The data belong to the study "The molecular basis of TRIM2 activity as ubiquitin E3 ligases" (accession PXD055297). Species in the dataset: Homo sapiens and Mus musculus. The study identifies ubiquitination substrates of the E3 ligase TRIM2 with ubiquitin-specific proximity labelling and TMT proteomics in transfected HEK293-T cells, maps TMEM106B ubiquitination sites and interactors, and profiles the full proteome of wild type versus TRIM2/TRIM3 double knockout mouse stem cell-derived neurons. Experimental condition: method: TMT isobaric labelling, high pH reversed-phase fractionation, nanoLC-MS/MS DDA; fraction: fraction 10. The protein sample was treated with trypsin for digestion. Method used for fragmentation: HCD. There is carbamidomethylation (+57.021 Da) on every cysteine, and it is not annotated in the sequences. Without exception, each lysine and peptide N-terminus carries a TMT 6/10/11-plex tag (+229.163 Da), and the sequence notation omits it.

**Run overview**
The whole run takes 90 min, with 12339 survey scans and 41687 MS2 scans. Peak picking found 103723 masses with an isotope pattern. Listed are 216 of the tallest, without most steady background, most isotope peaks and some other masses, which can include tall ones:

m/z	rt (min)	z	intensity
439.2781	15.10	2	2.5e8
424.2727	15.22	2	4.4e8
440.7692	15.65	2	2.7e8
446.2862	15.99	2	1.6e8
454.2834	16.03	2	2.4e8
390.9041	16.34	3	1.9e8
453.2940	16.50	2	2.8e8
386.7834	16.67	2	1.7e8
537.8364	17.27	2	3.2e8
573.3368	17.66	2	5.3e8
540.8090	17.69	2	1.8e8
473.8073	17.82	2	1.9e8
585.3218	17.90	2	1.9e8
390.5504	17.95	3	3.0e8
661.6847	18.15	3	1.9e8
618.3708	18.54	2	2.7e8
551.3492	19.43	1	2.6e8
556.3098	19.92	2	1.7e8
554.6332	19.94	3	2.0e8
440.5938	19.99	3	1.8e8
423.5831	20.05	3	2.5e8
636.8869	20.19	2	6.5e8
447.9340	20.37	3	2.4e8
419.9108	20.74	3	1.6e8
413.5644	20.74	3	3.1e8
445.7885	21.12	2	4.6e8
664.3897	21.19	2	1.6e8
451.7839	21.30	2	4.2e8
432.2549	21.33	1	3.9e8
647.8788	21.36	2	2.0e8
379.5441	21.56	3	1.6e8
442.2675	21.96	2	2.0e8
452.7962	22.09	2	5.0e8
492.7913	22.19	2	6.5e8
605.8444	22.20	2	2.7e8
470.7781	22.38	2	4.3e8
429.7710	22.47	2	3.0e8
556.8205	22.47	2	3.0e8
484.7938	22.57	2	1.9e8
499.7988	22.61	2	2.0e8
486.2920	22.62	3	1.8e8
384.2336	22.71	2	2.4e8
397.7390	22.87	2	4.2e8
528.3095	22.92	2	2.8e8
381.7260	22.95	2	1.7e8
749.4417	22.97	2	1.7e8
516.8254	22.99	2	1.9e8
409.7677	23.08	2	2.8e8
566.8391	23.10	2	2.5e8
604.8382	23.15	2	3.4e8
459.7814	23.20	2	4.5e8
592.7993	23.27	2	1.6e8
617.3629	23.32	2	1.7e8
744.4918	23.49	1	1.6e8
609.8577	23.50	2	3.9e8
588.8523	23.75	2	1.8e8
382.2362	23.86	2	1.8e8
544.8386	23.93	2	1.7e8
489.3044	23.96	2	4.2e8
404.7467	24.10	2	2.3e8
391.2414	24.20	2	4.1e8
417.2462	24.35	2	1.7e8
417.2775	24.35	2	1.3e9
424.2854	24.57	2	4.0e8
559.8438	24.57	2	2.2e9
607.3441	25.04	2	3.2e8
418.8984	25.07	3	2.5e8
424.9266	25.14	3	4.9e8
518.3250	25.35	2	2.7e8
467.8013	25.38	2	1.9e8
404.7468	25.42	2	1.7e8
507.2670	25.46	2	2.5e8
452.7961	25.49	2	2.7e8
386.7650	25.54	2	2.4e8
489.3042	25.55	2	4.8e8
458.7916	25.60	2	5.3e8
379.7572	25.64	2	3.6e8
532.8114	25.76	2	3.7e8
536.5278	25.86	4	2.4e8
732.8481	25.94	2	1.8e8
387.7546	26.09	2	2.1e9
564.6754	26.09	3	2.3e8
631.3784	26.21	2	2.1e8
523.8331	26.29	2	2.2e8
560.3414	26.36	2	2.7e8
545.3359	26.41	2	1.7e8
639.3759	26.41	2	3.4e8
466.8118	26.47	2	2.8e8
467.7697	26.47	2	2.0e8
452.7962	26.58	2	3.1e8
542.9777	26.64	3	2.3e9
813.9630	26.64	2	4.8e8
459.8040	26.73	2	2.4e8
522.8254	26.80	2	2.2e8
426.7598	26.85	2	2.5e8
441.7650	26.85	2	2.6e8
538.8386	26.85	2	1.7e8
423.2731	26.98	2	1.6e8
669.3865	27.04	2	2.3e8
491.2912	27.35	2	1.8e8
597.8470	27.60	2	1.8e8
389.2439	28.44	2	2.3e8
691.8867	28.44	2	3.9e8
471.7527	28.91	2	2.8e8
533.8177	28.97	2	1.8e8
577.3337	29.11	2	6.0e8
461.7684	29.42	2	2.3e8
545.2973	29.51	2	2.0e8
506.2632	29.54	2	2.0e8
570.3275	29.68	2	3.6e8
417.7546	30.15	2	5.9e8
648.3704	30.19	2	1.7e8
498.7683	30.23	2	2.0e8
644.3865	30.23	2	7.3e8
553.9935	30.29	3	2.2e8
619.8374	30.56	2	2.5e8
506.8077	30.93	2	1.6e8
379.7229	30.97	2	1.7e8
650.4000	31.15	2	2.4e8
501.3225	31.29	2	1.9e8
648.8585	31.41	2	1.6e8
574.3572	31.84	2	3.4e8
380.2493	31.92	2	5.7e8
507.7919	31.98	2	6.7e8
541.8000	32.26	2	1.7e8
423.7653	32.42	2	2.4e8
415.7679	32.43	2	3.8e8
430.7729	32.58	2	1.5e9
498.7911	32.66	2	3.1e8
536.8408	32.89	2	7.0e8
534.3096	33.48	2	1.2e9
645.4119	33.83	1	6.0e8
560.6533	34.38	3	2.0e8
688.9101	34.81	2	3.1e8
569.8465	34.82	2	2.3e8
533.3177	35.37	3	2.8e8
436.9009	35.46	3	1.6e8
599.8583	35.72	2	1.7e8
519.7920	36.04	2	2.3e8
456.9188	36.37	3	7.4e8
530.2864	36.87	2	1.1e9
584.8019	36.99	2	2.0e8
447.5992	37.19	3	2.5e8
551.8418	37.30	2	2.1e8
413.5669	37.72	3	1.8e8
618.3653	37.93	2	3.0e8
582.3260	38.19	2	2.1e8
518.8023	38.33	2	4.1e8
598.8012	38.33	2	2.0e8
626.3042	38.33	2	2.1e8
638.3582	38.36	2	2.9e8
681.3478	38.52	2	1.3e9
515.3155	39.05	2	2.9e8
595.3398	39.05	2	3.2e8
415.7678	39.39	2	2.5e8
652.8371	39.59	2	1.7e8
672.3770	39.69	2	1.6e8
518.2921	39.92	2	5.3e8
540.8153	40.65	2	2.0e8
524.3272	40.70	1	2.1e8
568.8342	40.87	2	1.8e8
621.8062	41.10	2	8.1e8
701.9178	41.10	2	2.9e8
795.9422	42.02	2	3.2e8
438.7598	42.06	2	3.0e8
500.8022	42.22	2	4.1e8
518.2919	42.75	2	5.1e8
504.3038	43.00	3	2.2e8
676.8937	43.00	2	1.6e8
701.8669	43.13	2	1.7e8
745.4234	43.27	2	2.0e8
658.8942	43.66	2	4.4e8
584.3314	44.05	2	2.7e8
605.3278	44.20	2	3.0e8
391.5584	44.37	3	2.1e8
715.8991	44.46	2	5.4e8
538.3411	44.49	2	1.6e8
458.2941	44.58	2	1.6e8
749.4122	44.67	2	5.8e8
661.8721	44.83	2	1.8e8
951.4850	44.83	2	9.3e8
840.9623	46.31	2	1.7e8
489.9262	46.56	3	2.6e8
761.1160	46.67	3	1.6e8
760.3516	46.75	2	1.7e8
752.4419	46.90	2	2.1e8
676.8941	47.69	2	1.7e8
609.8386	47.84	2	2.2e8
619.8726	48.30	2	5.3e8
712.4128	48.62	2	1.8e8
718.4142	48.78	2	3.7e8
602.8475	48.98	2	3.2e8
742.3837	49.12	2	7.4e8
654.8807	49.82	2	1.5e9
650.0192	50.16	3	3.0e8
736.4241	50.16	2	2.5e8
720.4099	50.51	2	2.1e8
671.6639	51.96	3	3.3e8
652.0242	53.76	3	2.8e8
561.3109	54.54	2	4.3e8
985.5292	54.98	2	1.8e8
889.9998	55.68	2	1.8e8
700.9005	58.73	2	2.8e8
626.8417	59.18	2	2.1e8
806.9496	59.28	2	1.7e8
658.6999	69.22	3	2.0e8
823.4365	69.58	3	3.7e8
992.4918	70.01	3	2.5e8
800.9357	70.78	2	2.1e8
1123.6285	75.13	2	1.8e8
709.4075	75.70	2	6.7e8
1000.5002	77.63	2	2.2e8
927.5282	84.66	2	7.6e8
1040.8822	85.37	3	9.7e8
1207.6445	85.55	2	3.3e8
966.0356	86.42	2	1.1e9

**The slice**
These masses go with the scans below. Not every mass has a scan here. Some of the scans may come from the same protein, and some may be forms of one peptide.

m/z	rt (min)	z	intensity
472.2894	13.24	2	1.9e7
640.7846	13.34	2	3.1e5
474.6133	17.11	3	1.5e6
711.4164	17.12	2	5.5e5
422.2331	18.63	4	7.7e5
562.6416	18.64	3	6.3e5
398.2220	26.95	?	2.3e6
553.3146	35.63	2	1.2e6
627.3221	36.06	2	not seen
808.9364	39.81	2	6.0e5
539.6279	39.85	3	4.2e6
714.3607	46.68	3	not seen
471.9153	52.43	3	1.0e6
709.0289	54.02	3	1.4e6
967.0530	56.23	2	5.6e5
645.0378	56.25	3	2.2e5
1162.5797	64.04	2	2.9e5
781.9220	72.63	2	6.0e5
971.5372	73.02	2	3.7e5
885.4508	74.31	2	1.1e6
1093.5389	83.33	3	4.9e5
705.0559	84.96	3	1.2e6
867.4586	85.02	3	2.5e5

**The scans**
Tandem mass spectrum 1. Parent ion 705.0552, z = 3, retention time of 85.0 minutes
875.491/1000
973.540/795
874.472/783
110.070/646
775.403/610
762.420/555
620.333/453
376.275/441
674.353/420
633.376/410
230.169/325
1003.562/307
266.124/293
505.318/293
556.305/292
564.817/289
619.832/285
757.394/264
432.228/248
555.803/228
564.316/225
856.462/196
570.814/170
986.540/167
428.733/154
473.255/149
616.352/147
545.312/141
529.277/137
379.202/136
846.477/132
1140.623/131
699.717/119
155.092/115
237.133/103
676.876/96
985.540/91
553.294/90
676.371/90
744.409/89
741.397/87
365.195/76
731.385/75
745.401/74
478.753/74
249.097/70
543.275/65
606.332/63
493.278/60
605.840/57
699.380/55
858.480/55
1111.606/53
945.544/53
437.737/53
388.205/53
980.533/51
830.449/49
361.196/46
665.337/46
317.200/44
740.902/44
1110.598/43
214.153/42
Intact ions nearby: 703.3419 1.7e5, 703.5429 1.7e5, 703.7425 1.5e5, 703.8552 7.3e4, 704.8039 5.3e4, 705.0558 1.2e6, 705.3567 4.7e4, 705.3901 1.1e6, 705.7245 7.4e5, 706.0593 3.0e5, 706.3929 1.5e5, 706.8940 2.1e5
Plausible peptides:
* SDLETVVHQLEQEK, probability 99%
Fragment annotation: 973.54: b7+, 874.47: b6+, 110.07: imm(H), 775.40: b5+, 762.42: y4+, 376.28: y1+, 674.35: b4+, 633.38: y3+, 230.17: whole tag, 1003.56: y6+, 266.12: int. HQ, 505.32: y2+, 556.31: b8++ M+1, 619.83: b9++, 757.39: b5-H2O+, 432.23: b2+, 555.80: b8++, 856.46: b6-H2O+, 570.81: y7++, 986.54: y6-NH3+, 616.35: y3-NH3+, 545.31: b3+, 846.48: a6+, 1140.62: y7+, 699.72: parent-NH3+++ M+1, 237.13: int. VH, 676.88: b10++ M+1, 676.37: b10++, 744.41: y4-H2O+, 365.20: int. VHQ, 493.28: y6-H2O++, 699.38: parent-NH3+++, 858.48: y5-NH3+, 1111.61: b8+ M+1, 945.54: a7+, 317.20: b1+, 740.90: b11++, 1110.60: b8+

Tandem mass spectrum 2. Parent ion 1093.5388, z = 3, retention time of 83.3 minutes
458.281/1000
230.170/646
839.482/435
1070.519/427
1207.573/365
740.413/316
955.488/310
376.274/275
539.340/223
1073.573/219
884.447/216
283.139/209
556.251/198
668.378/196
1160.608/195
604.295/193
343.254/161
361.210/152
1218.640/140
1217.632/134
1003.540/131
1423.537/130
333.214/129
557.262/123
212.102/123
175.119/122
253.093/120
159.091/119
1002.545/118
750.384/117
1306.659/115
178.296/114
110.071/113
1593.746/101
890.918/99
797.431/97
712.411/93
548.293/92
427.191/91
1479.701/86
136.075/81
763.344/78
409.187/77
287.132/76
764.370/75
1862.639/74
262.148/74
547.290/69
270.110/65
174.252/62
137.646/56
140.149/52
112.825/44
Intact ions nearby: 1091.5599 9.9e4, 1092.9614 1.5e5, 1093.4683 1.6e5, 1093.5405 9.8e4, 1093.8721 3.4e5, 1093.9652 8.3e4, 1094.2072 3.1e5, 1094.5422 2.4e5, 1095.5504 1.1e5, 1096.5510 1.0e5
Plausible peptides:
* LDPGQVYASGPNAWDTAVHDASEEYK, probability 99%
Fragment annotation: 458.28: b2+, 230.17: whole tag, 839.48: b6+, 1070.52: y7+, 1207.57: y8+, 740.41: b5+, 955.49: y6+, 376.27: y1+, 539.34: y2+, 1073.57: b8+, 884.45: y5+, 283.14: int. PGQ, 668.38: y3+, 1160.61: b9+, 604.30: y8++, 343.25: b1+, 1218.64: b10+ M+1, 1217.63: b10+, 1003.54: b7+ M+1, 212.10: int. PN, 253.09: int. HD, 159.09: imm(W), 1002.55: b7+, 1306.66: y9+, 110.07: imm(H), 1593.75: y12+, 797.43: y4+, 136.08: imm(Y), 270.11: int. DPG

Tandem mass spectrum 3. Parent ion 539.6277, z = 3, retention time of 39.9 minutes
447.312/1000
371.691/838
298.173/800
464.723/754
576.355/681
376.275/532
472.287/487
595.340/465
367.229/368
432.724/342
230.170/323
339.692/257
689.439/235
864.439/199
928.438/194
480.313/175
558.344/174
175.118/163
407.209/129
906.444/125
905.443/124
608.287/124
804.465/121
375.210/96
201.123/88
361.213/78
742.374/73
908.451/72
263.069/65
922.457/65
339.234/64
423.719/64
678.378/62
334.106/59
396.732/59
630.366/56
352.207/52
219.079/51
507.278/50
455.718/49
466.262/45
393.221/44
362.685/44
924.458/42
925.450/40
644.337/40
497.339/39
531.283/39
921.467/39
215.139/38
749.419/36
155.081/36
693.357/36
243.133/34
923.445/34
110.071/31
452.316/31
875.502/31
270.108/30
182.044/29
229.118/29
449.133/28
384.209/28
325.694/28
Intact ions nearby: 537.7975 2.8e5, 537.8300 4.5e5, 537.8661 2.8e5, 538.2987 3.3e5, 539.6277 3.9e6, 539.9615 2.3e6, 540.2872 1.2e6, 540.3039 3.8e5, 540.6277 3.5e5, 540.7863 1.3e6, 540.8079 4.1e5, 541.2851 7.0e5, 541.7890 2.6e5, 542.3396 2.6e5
Plausible peptides:
* HLDM[Oxidation]ADLEAK, probability 99%
Fragment annotation: 447.31: y2+, 371.69: b4++, 298.17: b3++, 464.72: b6++, 576.36: y3+, 376.28: y1+, 595.34: b3+, 367.23: b1+, 230.17: whole tag, 689.44: y4+, 864.44: b6-CH4SO+, 928.44: b6+, 480.31: b2+, 558.34: y3-H2O+, 407.21: b5++, 804.47: y5+, 201.12: int. LD-CO, 742.37: b4+, 263.07: int. DM[Oxidation], 339.23: a1+, 678.38: b4-CH4SO+, 334.11: int. DM[Oxidation]A, 219.08: int. M[Oxidation]A, 455.72: b6-H2O++, 362.69: b4-H2O++, 215.14: int. LE-CO, 749.42: b5-CH4SO+, 243.13: int. LE, 110.07: imm(H), 452.32: a2+, 875.50: y6+, 229.12: int. LD, 449.13: int. DM[Oxidation]AD

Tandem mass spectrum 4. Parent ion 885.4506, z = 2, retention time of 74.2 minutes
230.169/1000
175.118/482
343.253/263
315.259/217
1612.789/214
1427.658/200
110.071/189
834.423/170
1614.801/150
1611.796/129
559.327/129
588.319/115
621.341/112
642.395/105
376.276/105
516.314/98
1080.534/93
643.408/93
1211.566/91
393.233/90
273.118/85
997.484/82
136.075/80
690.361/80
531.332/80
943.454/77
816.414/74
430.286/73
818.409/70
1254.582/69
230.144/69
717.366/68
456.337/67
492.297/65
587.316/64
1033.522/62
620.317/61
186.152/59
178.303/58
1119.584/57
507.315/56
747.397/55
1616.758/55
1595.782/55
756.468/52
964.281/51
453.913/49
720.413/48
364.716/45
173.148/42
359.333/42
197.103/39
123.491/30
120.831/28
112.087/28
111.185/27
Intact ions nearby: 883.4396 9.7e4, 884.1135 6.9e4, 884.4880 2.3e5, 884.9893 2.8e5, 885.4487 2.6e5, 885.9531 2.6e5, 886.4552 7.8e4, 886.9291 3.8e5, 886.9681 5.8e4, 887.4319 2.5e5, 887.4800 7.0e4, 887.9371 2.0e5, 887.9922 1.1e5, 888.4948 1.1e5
Plausible peptides:
* ISEMGSYQELLDR, probability 99%
Fragment annotation: 230.17: whole tag, 175.12: y1+, 343.25: b1+, 315.26: a1+, 1427.66: y12+, 834.42: b6+, 559.33: b3+, 516.31: y4+, 1080.53: y9+, 1211.57: y10+, 273.12: y2-NH3+, 997.48: b7+, 136.08: imm(Y), 690.36: b4+, 531.33: a3+, 816.41: b6-H2O+, 430.29: b2+, 1254.58: b9+, 747.40: b5+, 1595.78: b12+, 112.09: imm(R-NH3)

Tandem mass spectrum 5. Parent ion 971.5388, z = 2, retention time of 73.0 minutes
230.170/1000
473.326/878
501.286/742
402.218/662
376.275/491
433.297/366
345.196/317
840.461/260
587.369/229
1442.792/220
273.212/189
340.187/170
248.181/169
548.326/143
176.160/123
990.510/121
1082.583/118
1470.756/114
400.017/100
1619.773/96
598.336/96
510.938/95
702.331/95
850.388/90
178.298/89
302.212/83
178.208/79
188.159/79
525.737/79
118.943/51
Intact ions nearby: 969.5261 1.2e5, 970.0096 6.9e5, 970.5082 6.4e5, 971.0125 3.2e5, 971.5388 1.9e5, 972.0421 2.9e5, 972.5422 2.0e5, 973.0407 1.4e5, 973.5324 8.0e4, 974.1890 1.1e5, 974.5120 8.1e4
Plausible peptides:
* DGVPLEIECINPK, probability 99%
Fragment annotation: 230.17: whole tag, 473.33: y2+, 501.29: b3+, 402.22: b2+, 376.28: y1+, 345.20: b1+, 840.46: b6+, 587.37: y3+, 340.19: int. PLE, 1082.58: b8+, 598.34: b4+

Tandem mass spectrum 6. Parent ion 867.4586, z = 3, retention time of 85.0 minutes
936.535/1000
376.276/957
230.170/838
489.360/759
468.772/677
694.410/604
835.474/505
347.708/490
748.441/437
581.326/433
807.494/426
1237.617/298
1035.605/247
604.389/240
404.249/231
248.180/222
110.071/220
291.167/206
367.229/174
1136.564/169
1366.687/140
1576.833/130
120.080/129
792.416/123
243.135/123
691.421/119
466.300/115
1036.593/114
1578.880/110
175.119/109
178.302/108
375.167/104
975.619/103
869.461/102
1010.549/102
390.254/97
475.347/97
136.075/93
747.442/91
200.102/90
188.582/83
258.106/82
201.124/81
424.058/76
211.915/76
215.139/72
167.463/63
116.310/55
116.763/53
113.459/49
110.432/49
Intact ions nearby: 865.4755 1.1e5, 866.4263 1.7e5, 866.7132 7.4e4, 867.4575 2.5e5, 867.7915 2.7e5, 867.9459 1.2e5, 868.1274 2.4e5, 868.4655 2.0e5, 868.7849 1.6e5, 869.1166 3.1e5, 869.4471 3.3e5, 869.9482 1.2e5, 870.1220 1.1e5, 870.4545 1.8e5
Plausible peptides:
* HVDLLEVAQETD[Dehydrated]GFSGSDLK, probability 80%
* HVDLLEVAQET[Dehydrated]DGFSGSDLK, probability 5%
* another sequence or form, probability 15%
Fragment annotation, taking the likeliest candidate: 936.54: b6+, 376.28: y1+, 230.17: whole tag, 489.36: y2+, 468.77: b6++, 694.41: b4+, 835.47: y6+, 347.71: b4++, 748.44: y5+, 581.33: b3+, 807.49: b5+, 1237.62: y10+, 1035.61: b7+, 604.39: y3+, 404.25: b5++, 110.07: imm(H), 291.17: b3++, 367.23: b1+, 120.08: imm(F), 243.14: int. LE, 691.42: y4+, 466.30: b2+, 200.10: int. AQ, 215.14: int. LE-CO

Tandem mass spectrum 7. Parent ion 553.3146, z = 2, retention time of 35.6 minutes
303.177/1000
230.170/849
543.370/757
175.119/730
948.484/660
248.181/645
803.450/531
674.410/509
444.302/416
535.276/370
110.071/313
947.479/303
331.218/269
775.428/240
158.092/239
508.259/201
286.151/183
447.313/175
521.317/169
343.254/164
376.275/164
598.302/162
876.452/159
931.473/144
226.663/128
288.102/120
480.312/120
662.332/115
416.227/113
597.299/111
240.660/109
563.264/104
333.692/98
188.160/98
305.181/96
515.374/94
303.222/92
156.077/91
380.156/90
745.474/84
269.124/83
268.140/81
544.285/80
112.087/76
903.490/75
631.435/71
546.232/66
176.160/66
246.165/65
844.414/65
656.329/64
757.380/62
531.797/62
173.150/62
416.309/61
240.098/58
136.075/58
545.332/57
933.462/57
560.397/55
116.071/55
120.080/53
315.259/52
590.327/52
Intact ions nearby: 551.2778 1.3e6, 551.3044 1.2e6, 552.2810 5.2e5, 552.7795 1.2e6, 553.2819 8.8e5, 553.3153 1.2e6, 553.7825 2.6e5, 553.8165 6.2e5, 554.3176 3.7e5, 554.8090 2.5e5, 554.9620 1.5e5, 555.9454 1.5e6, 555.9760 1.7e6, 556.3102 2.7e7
Plausible peptides:
* TLVMEQR, probability 99%
Fragment annotation: 303.18: y2+, 230.17: whole tag, 543.37: b3+, 175.12: y1+, 803.45: b5+, 674.41: b4+, 444.30: b2+, 331.22: b1+, 158.09: y1-NH3+, 286.15: y2-NH3+, 662.33: y5+, 563.26: y4+, 515.37: a3+, 303.22: a1+, 112.09: imm(R-NH3), 546.23: y4-NH3+, 416.31: a2+

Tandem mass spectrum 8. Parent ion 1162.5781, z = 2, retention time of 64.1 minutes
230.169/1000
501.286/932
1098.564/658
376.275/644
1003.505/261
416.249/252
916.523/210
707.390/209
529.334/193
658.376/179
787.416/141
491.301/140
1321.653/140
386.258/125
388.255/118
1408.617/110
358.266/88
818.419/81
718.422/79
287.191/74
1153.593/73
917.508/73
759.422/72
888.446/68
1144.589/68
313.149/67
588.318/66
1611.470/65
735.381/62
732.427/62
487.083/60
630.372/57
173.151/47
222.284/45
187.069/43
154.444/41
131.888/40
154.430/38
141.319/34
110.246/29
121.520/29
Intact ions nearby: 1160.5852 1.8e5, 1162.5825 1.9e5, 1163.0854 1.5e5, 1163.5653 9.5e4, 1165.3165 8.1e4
Plausible peptides:
* WLEETDSSSGSPTNLDK, probability 90%
Fragment annotation: 230.17: whole tag, 376.28: y1+, 1003.51: b6+, 416.25: b1+, 916.52: y6+, 529.33: b2+, 658.38: b3+, 787.42: b4+, 491.30: y2+, 388.26: a1+, 1408.62: b11+, 358.27: y1-H2O+, 718.42: y4+, 1153.59: parent-H2O++, 759.42: a4+, 313.15: int. PTN, 630.37: a3+

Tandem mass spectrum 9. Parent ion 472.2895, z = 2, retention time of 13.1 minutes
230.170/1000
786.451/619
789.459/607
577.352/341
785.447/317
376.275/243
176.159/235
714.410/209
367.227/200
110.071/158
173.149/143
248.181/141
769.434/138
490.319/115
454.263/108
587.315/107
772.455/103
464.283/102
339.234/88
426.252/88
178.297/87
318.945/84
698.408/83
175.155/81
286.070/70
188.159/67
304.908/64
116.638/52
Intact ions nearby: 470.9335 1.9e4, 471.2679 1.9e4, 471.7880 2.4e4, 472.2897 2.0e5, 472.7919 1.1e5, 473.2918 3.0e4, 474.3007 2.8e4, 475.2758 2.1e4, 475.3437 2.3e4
Plausible peptides: unassigned

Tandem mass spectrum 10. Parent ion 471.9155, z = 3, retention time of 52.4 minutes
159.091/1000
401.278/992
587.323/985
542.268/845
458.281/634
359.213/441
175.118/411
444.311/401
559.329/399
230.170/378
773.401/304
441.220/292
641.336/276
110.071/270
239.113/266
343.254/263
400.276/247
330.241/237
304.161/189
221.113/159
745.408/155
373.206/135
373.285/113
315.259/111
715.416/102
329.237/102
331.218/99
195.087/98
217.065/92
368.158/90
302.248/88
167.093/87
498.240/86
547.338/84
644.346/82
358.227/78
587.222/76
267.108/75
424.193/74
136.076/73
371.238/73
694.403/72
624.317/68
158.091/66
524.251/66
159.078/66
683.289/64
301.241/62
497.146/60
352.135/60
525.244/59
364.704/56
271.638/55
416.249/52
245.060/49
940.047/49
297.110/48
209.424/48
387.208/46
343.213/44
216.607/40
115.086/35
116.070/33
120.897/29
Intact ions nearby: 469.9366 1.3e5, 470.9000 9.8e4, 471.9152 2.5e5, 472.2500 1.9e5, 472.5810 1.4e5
Plausible peptides:
* LDEWVTHER, probability 99%
Fragment annotation: 159.09: imm(W), 587.32: b3+, 542.27: y4+, 458.28: b2+, 175.12: y1+, 559.33: a3+, 230.17: whole tag, 773.40: b4+, 441.22: y3+, 641.34: y5+, 110.07: imm(H), 239.11: int. TH, 343.25: b1+, 304.16: y2+, 221.11: y3++, 745.41: a4+, 315.26: a1+, 368.16: int. THE, 267.11: int. HE, 424.19: y3-NH3+, 158.09: y1-NH3+, 525.24: y4-NH3+, 271.64: y4++

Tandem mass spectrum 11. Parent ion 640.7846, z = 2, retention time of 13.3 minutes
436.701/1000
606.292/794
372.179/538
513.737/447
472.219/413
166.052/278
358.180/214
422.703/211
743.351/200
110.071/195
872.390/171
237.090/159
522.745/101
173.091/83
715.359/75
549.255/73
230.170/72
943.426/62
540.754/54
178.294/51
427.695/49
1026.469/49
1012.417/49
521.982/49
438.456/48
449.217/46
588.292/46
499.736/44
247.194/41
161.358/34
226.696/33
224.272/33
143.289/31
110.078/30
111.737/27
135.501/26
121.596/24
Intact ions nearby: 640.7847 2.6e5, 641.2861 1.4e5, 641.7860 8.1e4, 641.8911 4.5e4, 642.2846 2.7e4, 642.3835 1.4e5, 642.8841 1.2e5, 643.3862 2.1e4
Plausible peptides:
* SSSDHEATAM[Oxidation], probability 99%
Fragment annotation: 436.70: b6++, 606.29: b4+, 372.18: b5++, 513.74: b8-H2O++, 472.22: b7++, 166.05: y1+, 743.35: b5+, 110.07: imm(H), 872.39: b6+, 237.09: y2+, 522.75: b8++, 173.09: y2-CH4SO+, 715.36: a5+, 549.26: b9-H2O++, 230.17: whole tag, 943.43: b7+, 427.70: b6-H2O++, 1026.47: b8-H2O+

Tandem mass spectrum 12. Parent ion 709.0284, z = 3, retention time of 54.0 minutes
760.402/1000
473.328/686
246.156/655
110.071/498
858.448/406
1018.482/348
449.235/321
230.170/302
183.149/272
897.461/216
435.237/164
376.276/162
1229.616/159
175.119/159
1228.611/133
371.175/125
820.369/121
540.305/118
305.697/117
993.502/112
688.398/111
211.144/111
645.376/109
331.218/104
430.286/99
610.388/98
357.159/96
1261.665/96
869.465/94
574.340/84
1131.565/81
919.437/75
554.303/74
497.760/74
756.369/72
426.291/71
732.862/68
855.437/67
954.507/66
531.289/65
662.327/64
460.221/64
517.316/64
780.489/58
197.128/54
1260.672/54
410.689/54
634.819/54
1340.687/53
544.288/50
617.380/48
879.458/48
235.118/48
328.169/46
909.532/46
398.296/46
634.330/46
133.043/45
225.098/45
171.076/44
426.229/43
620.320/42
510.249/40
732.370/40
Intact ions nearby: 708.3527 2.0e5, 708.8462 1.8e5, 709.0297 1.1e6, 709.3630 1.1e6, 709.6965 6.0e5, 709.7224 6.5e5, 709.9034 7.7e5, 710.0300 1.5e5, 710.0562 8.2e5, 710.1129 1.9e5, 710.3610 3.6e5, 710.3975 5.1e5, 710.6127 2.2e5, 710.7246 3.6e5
Plausible peptides:
* TVSGADHPICPVMLGDAR, probability 99%
Fragment annotation: 760.40: b6+, 246.16: y2+, 110.07: imm(H), 858.45: y8+, 1018.48: y9+, 449.24: b7++, 230.17: whole tag, 183.15: int. PI-CO, 897.46: b7+, 1229.62: y11+ M+1, 175.12: y1+, 1228.61: y11+, 371.18: int. PIC, 211.14: int. PI, 645.38: b5+, 331.22: b1+, 430.29: b2+, 357.16: int. CPV, 869.47: a7+, 574.34: b4+, 1131.57: y10+, 554.30: b9++, 497.76: b8++, 531.29: y5+, 662.33: y6+, 517.32: b3+, 197.13: int. PV, 617.38: a5+, 879.46: b7-H2O+, 235.12: int. HP, 328.17: int. PVM, 133.04: imm(C(cam))

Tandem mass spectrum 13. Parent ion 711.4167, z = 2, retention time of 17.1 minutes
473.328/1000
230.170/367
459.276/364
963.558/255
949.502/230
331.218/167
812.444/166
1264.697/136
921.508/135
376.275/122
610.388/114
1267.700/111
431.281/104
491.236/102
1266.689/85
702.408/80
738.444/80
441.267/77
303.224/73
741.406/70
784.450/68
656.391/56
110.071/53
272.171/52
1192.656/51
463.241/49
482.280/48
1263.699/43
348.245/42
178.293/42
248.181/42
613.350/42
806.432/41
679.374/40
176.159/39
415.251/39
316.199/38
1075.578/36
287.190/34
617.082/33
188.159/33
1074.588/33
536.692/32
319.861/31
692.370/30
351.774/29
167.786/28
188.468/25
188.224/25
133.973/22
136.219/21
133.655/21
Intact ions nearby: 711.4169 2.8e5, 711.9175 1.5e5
Plausible peptides:
* TQPGAGAHPK, probability 99%
Fragment annotation: 473.33: y2+, 230.17: whole tag, 459.28: b2+, 963.56: y8+, 949.50: b8+, 331.22: b1+, 812.44: b7+, 921.51: a8+, 376.28: y1+, 610.39: y3+, 431.28: a2+, 491.24: int. PGAGAH, 702.41: parent-H2O++, 738.44: y5+, 441.27: b2-H2O+, 303.22: a1+, 741.41: b6+, 784.45: a7+, 110.07: imm(H), 482.28: y8++, 613.35: b4+, 1074.59: y9-NH3+

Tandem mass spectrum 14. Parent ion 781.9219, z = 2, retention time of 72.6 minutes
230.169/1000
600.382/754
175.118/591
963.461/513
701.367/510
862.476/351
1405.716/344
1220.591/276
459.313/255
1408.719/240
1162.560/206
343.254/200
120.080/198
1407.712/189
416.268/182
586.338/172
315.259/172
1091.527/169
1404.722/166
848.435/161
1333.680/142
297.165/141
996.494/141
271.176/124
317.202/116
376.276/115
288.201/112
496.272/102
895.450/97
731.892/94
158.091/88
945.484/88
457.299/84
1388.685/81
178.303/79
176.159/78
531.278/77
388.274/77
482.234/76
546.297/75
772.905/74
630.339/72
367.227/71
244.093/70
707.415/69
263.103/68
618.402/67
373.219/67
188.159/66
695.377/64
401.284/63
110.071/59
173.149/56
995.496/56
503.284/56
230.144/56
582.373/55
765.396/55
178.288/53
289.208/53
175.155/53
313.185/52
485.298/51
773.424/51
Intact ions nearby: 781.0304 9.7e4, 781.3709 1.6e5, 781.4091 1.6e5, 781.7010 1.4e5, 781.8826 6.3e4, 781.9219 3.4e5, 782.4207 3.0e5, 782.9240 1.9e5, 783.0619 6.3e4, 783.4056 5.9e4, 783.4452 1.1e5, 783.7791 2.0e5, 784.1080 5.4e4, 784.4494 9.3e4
Plausible peptides:
* LGGEDFDQALLR, probability 99%
Fragment annotation: 230.17: whole tag, 600.38: y5+, 175.12: y1+, 963.46: b7+, 701.37: b5+, 862.48: y7+, 1220.59: y11+, 1162.56: b9+, 343.25: b1+, 120.08: imm(F), 586.34: b4+, 315.26: a1+, 1091.53: b8+, 848.44: b6+, 271.18: y2-NH3+, 288.20: y2+, 158.09: y1-NH3+, 457.30: b3+, 244.09: int. DQ, 263.10: int. DF, 401.28: y3+, 313.19: int. QAL

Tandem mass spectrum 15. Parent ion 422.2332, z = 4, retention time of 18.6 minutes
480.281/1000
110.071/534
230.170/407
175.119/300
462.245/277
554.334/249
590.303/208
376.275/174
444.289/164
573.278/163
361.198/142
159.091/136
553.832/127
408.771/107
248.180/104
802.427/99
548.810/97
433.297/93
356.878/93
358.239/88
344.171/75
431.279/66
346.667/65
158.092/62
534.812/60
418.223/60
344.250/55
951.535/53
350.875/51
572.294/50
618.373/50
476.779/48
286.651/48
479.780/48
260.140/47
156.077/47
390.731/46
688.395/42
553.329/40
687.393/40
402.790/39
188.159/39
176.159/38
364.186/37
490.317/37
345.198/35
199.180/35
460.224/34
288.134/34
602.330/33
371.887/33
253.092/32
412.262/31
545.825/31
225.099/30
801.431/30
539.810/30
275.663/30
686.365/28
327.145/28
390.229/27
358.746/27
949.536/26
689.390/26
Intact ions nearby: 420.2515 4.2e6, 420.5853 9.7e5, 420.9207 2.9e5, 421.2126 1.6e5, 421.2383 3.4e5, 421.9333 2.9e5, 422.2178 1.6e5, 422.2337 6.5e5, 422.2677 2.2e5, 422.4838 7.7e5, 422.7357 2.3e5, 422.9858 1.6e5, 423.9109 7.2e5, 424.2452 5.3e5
Plausible peptides:
* QKEDHQTWR, probability 99%
Fragment annotation: 480.28: b4++, 110.07: imm(H), 230.17: whole tag, 175.12: y1+, 462.25: y3+, 590.30: y4+, 573.28: y4-NH3+, 361.20: y2+, 159.09: imm(W), 548.81: b5++, 344.17: y2-NH3+, 158.09: y1-NH3+, 572.29: y4-H2O+, 286.65: y4-H2O++, 260.14: int. TW-CO, 364.19: y5++, 288.13: int. TW, 602.33: int. KED, 253.09: int. DH, 225.10: int. DH-CO, 539.81: b5-H2O++

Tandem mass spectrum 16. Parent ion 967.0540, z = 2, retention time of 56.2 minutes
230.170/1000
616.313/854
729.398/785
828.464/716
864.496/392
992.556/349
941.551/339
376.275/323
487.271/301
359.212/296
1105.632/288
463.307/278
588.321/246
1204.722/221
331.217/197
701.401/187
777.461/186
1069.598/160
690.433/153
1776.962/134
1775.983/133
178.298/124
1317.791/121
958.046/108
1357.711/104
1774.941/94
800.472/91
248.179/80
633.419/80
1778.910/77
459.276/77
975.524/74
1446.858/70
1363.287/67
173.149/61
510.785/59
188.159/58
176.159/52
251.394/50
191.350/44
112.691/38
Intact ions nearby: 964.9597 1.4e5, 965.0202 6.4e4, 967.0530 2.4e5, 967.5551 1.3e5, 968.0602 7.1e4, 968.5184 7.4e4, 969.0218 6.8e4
Plausible peptides:
* EQQ[Deamidated]IVIQSSGGLSK, probability 98%
Fragment annotation: 230.17: whole tag, 616.31: b3+, 729.40: b4+, 828.46: b5+, 864.50: y7+, 992.56: y8+, 941.55: b6+, 376.28: y1+, 487.27: b2+, 359.21: b1+, 1105.63: y9+, 463.31: y2+, 588.32: a3+, 331.22: a1+, 701.40: a4+, 777.46: y6+, 1069.60: b7+, 690.43: y5+, 1317.79: y11+, 958.05: parent-H2O++, 1357.71: b11+, 800.47: a5+, 459.28: a2+, 975.52: y8-NH3+

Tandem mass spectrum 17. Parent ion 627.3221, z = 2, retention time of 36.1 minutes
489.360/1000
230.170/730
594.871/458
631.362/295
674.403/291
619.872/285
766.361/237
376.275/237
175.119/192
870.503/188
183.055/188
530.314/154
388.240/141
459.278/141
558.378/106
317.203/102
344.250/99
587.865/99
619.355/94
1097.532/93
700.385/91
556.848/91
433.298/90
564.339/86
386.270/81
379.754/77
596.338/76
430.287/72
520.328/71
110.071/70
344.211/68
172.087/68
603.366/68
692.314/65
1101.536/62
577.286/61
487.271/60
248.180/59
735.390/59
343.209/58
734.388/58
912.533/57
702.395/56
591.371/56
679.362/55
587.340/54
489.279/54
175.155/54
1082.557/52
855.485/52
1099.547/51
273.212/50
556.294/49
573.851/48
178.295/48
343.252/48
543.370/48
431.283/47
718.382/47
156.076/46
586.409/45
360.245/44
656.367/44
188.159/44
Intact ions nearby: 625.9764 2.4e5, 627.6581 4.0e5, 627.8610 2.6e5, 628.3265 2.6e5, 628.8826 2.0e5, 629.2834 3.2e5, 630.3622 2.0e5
Plausible peptides: no confident match

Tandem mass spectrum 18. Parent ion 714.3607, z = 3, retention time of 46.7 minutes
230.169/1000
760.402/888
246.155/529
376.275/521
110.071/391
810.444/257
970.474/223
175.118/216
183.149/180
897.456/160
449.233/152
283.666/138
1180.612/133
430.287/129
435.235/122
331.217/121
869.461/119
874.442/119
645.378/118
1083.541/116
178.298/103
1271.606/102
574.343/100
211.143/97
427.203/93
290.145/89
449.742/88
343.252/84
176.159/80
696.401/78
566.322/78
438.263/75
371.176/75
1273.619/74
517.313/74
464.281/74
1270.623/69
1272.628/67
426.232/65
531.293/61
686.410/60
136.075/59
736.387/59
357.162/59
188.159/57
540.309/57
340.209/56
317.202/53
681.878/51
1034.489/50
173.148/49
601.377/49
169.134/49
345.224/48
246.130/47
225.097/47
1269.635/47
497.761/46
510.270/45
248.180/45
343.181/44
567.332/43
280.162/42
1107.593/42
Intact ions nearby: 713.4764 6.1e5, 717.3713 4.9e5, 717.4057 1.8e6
Relative to scan 12, the neutral mass is about 16.00 Da heavier. The peaks in common include that scan's b5+, b6+, b7+, b7++, b8++, y1+, y2+ and y5+. Moved by the same mass: scan 12's y8+ to 874.44, y9+ to 1034.49.
Plausible peptides:
* TVSGADHPICPVM[Oxidation]LGDAR, probability 95%
Fragment annotation: 230.17: whole tag, 760.40: b6+, 246.16: y2+, 110.07: imm(H), 810.44: y8-CH4SO+, 970.47: y9-CH4SO+, 175.12: y1+, 897.46: b7+, 449.23: b7++, 1180.61: y11-CH4SO+, 430.29: b2+, 331.22: b1+, 869.46: a7+, 874.44: y8+, 645.38: b5+, 574.34: b4+, 371.18: int. PIC, 517.31: b3+, 531.29: y5+, 1034.49: y9+, 497.76: b8++, 1107.59: b9+

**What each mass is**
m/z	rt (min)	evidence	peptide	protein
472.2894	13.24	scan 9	unlabelled	-
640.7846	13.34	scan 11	SSSDHEATAM[Oxidation]	Atad1
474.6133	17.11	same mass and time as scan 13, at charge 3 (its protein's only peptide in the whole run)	TQPGAGAHPK	Spry3 (rests on one peptide)
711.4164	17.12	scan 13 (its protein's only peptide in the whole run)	TQPGAGAHPK	Spry3 (rests on one peptide)
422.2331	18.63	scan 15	QKEDHQTWR	Slc12a5
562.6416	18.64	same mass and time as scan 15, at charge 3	QKEDHQTWR	Slc12a5
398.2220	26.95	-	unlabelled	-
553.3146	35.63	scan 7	TLVMEQR	Slc12a5
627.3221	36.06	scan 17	unlabelled	-
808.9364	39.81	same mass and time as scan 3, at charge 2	HLDM[Oxidation]ADLEAK	Gcat
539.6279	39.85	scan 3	HLDM[Oxidation]ADLEAK	Gcat
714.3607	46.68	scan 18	TVSGADHPICPVM[Oxidation]LGDAR	Gcat
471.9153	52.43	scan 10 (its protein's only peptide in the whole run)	LDEWVTHER	Kat5 (rests on one peptide)
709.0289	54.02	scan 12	TVSGADHPICPVMLGDAR	Gcat
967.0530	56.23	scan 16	EQQ[Deamidated]IVIQSSGGLSK	Hspa9
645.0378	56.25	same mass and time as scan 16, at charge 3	EQQ[Deamidated]IVIQSSGGLSK	Hspa9
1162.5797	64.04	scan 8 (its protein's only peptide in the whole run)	WLEETDSSSGSPTNLDK	Pou3f1 (rests on one peptide)
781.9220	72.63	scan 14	LGGEDFDQALLR	Hspa9
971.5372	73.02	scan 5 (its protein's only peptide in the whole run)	DGVPLEIECINPK	Cpne2 (rests on one peptide)
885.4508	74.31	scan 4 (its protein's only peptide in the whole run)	ISEMGSYQELLDR	Abcc1 (rests on one peptide)
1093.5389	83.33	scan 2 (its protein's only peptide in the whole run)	LDPGQVYASGPNAWDTAVHDASEEYK	Tmem222 (rests on one peptide)
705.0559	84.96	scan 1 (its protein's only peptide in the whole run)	SDLETVVHQLEQEK	Cep135 (rests on one peptide)
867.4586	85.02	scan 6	HVDLLEVAQETD[Dehydrated]GFSGSDLK (site uncertain)	Atad1

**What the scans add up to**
- Scans 3, 12 and 18: 2 peptides of 2-amino-3-ketobutyrate coenzyme A ligase, mitochondrial (Gcat, O88986). These scans cover residues 175-184 and 337-354 of its 416 residues.
- Scans 6 and 11: 2 peptides of Outer mitochondrial transmembrane helix translocase (Atad1, Q9D5T0). These scans cover residues 202-211 and 281-300 of its 361 residues.
- Scans 7 and 15: 2 peptides of Solute carrier family 12 member 5 (Slc12a5, Q91V14). These scans cover residues 804-812 and 929-935 of its 1138 residues.
- Scans 14 and 16: 2 peptides of Stress-70 protein, mitochondrial (Hspa9, P38647). These scans cover residues 273-284 and 542-555 of its 679 residues.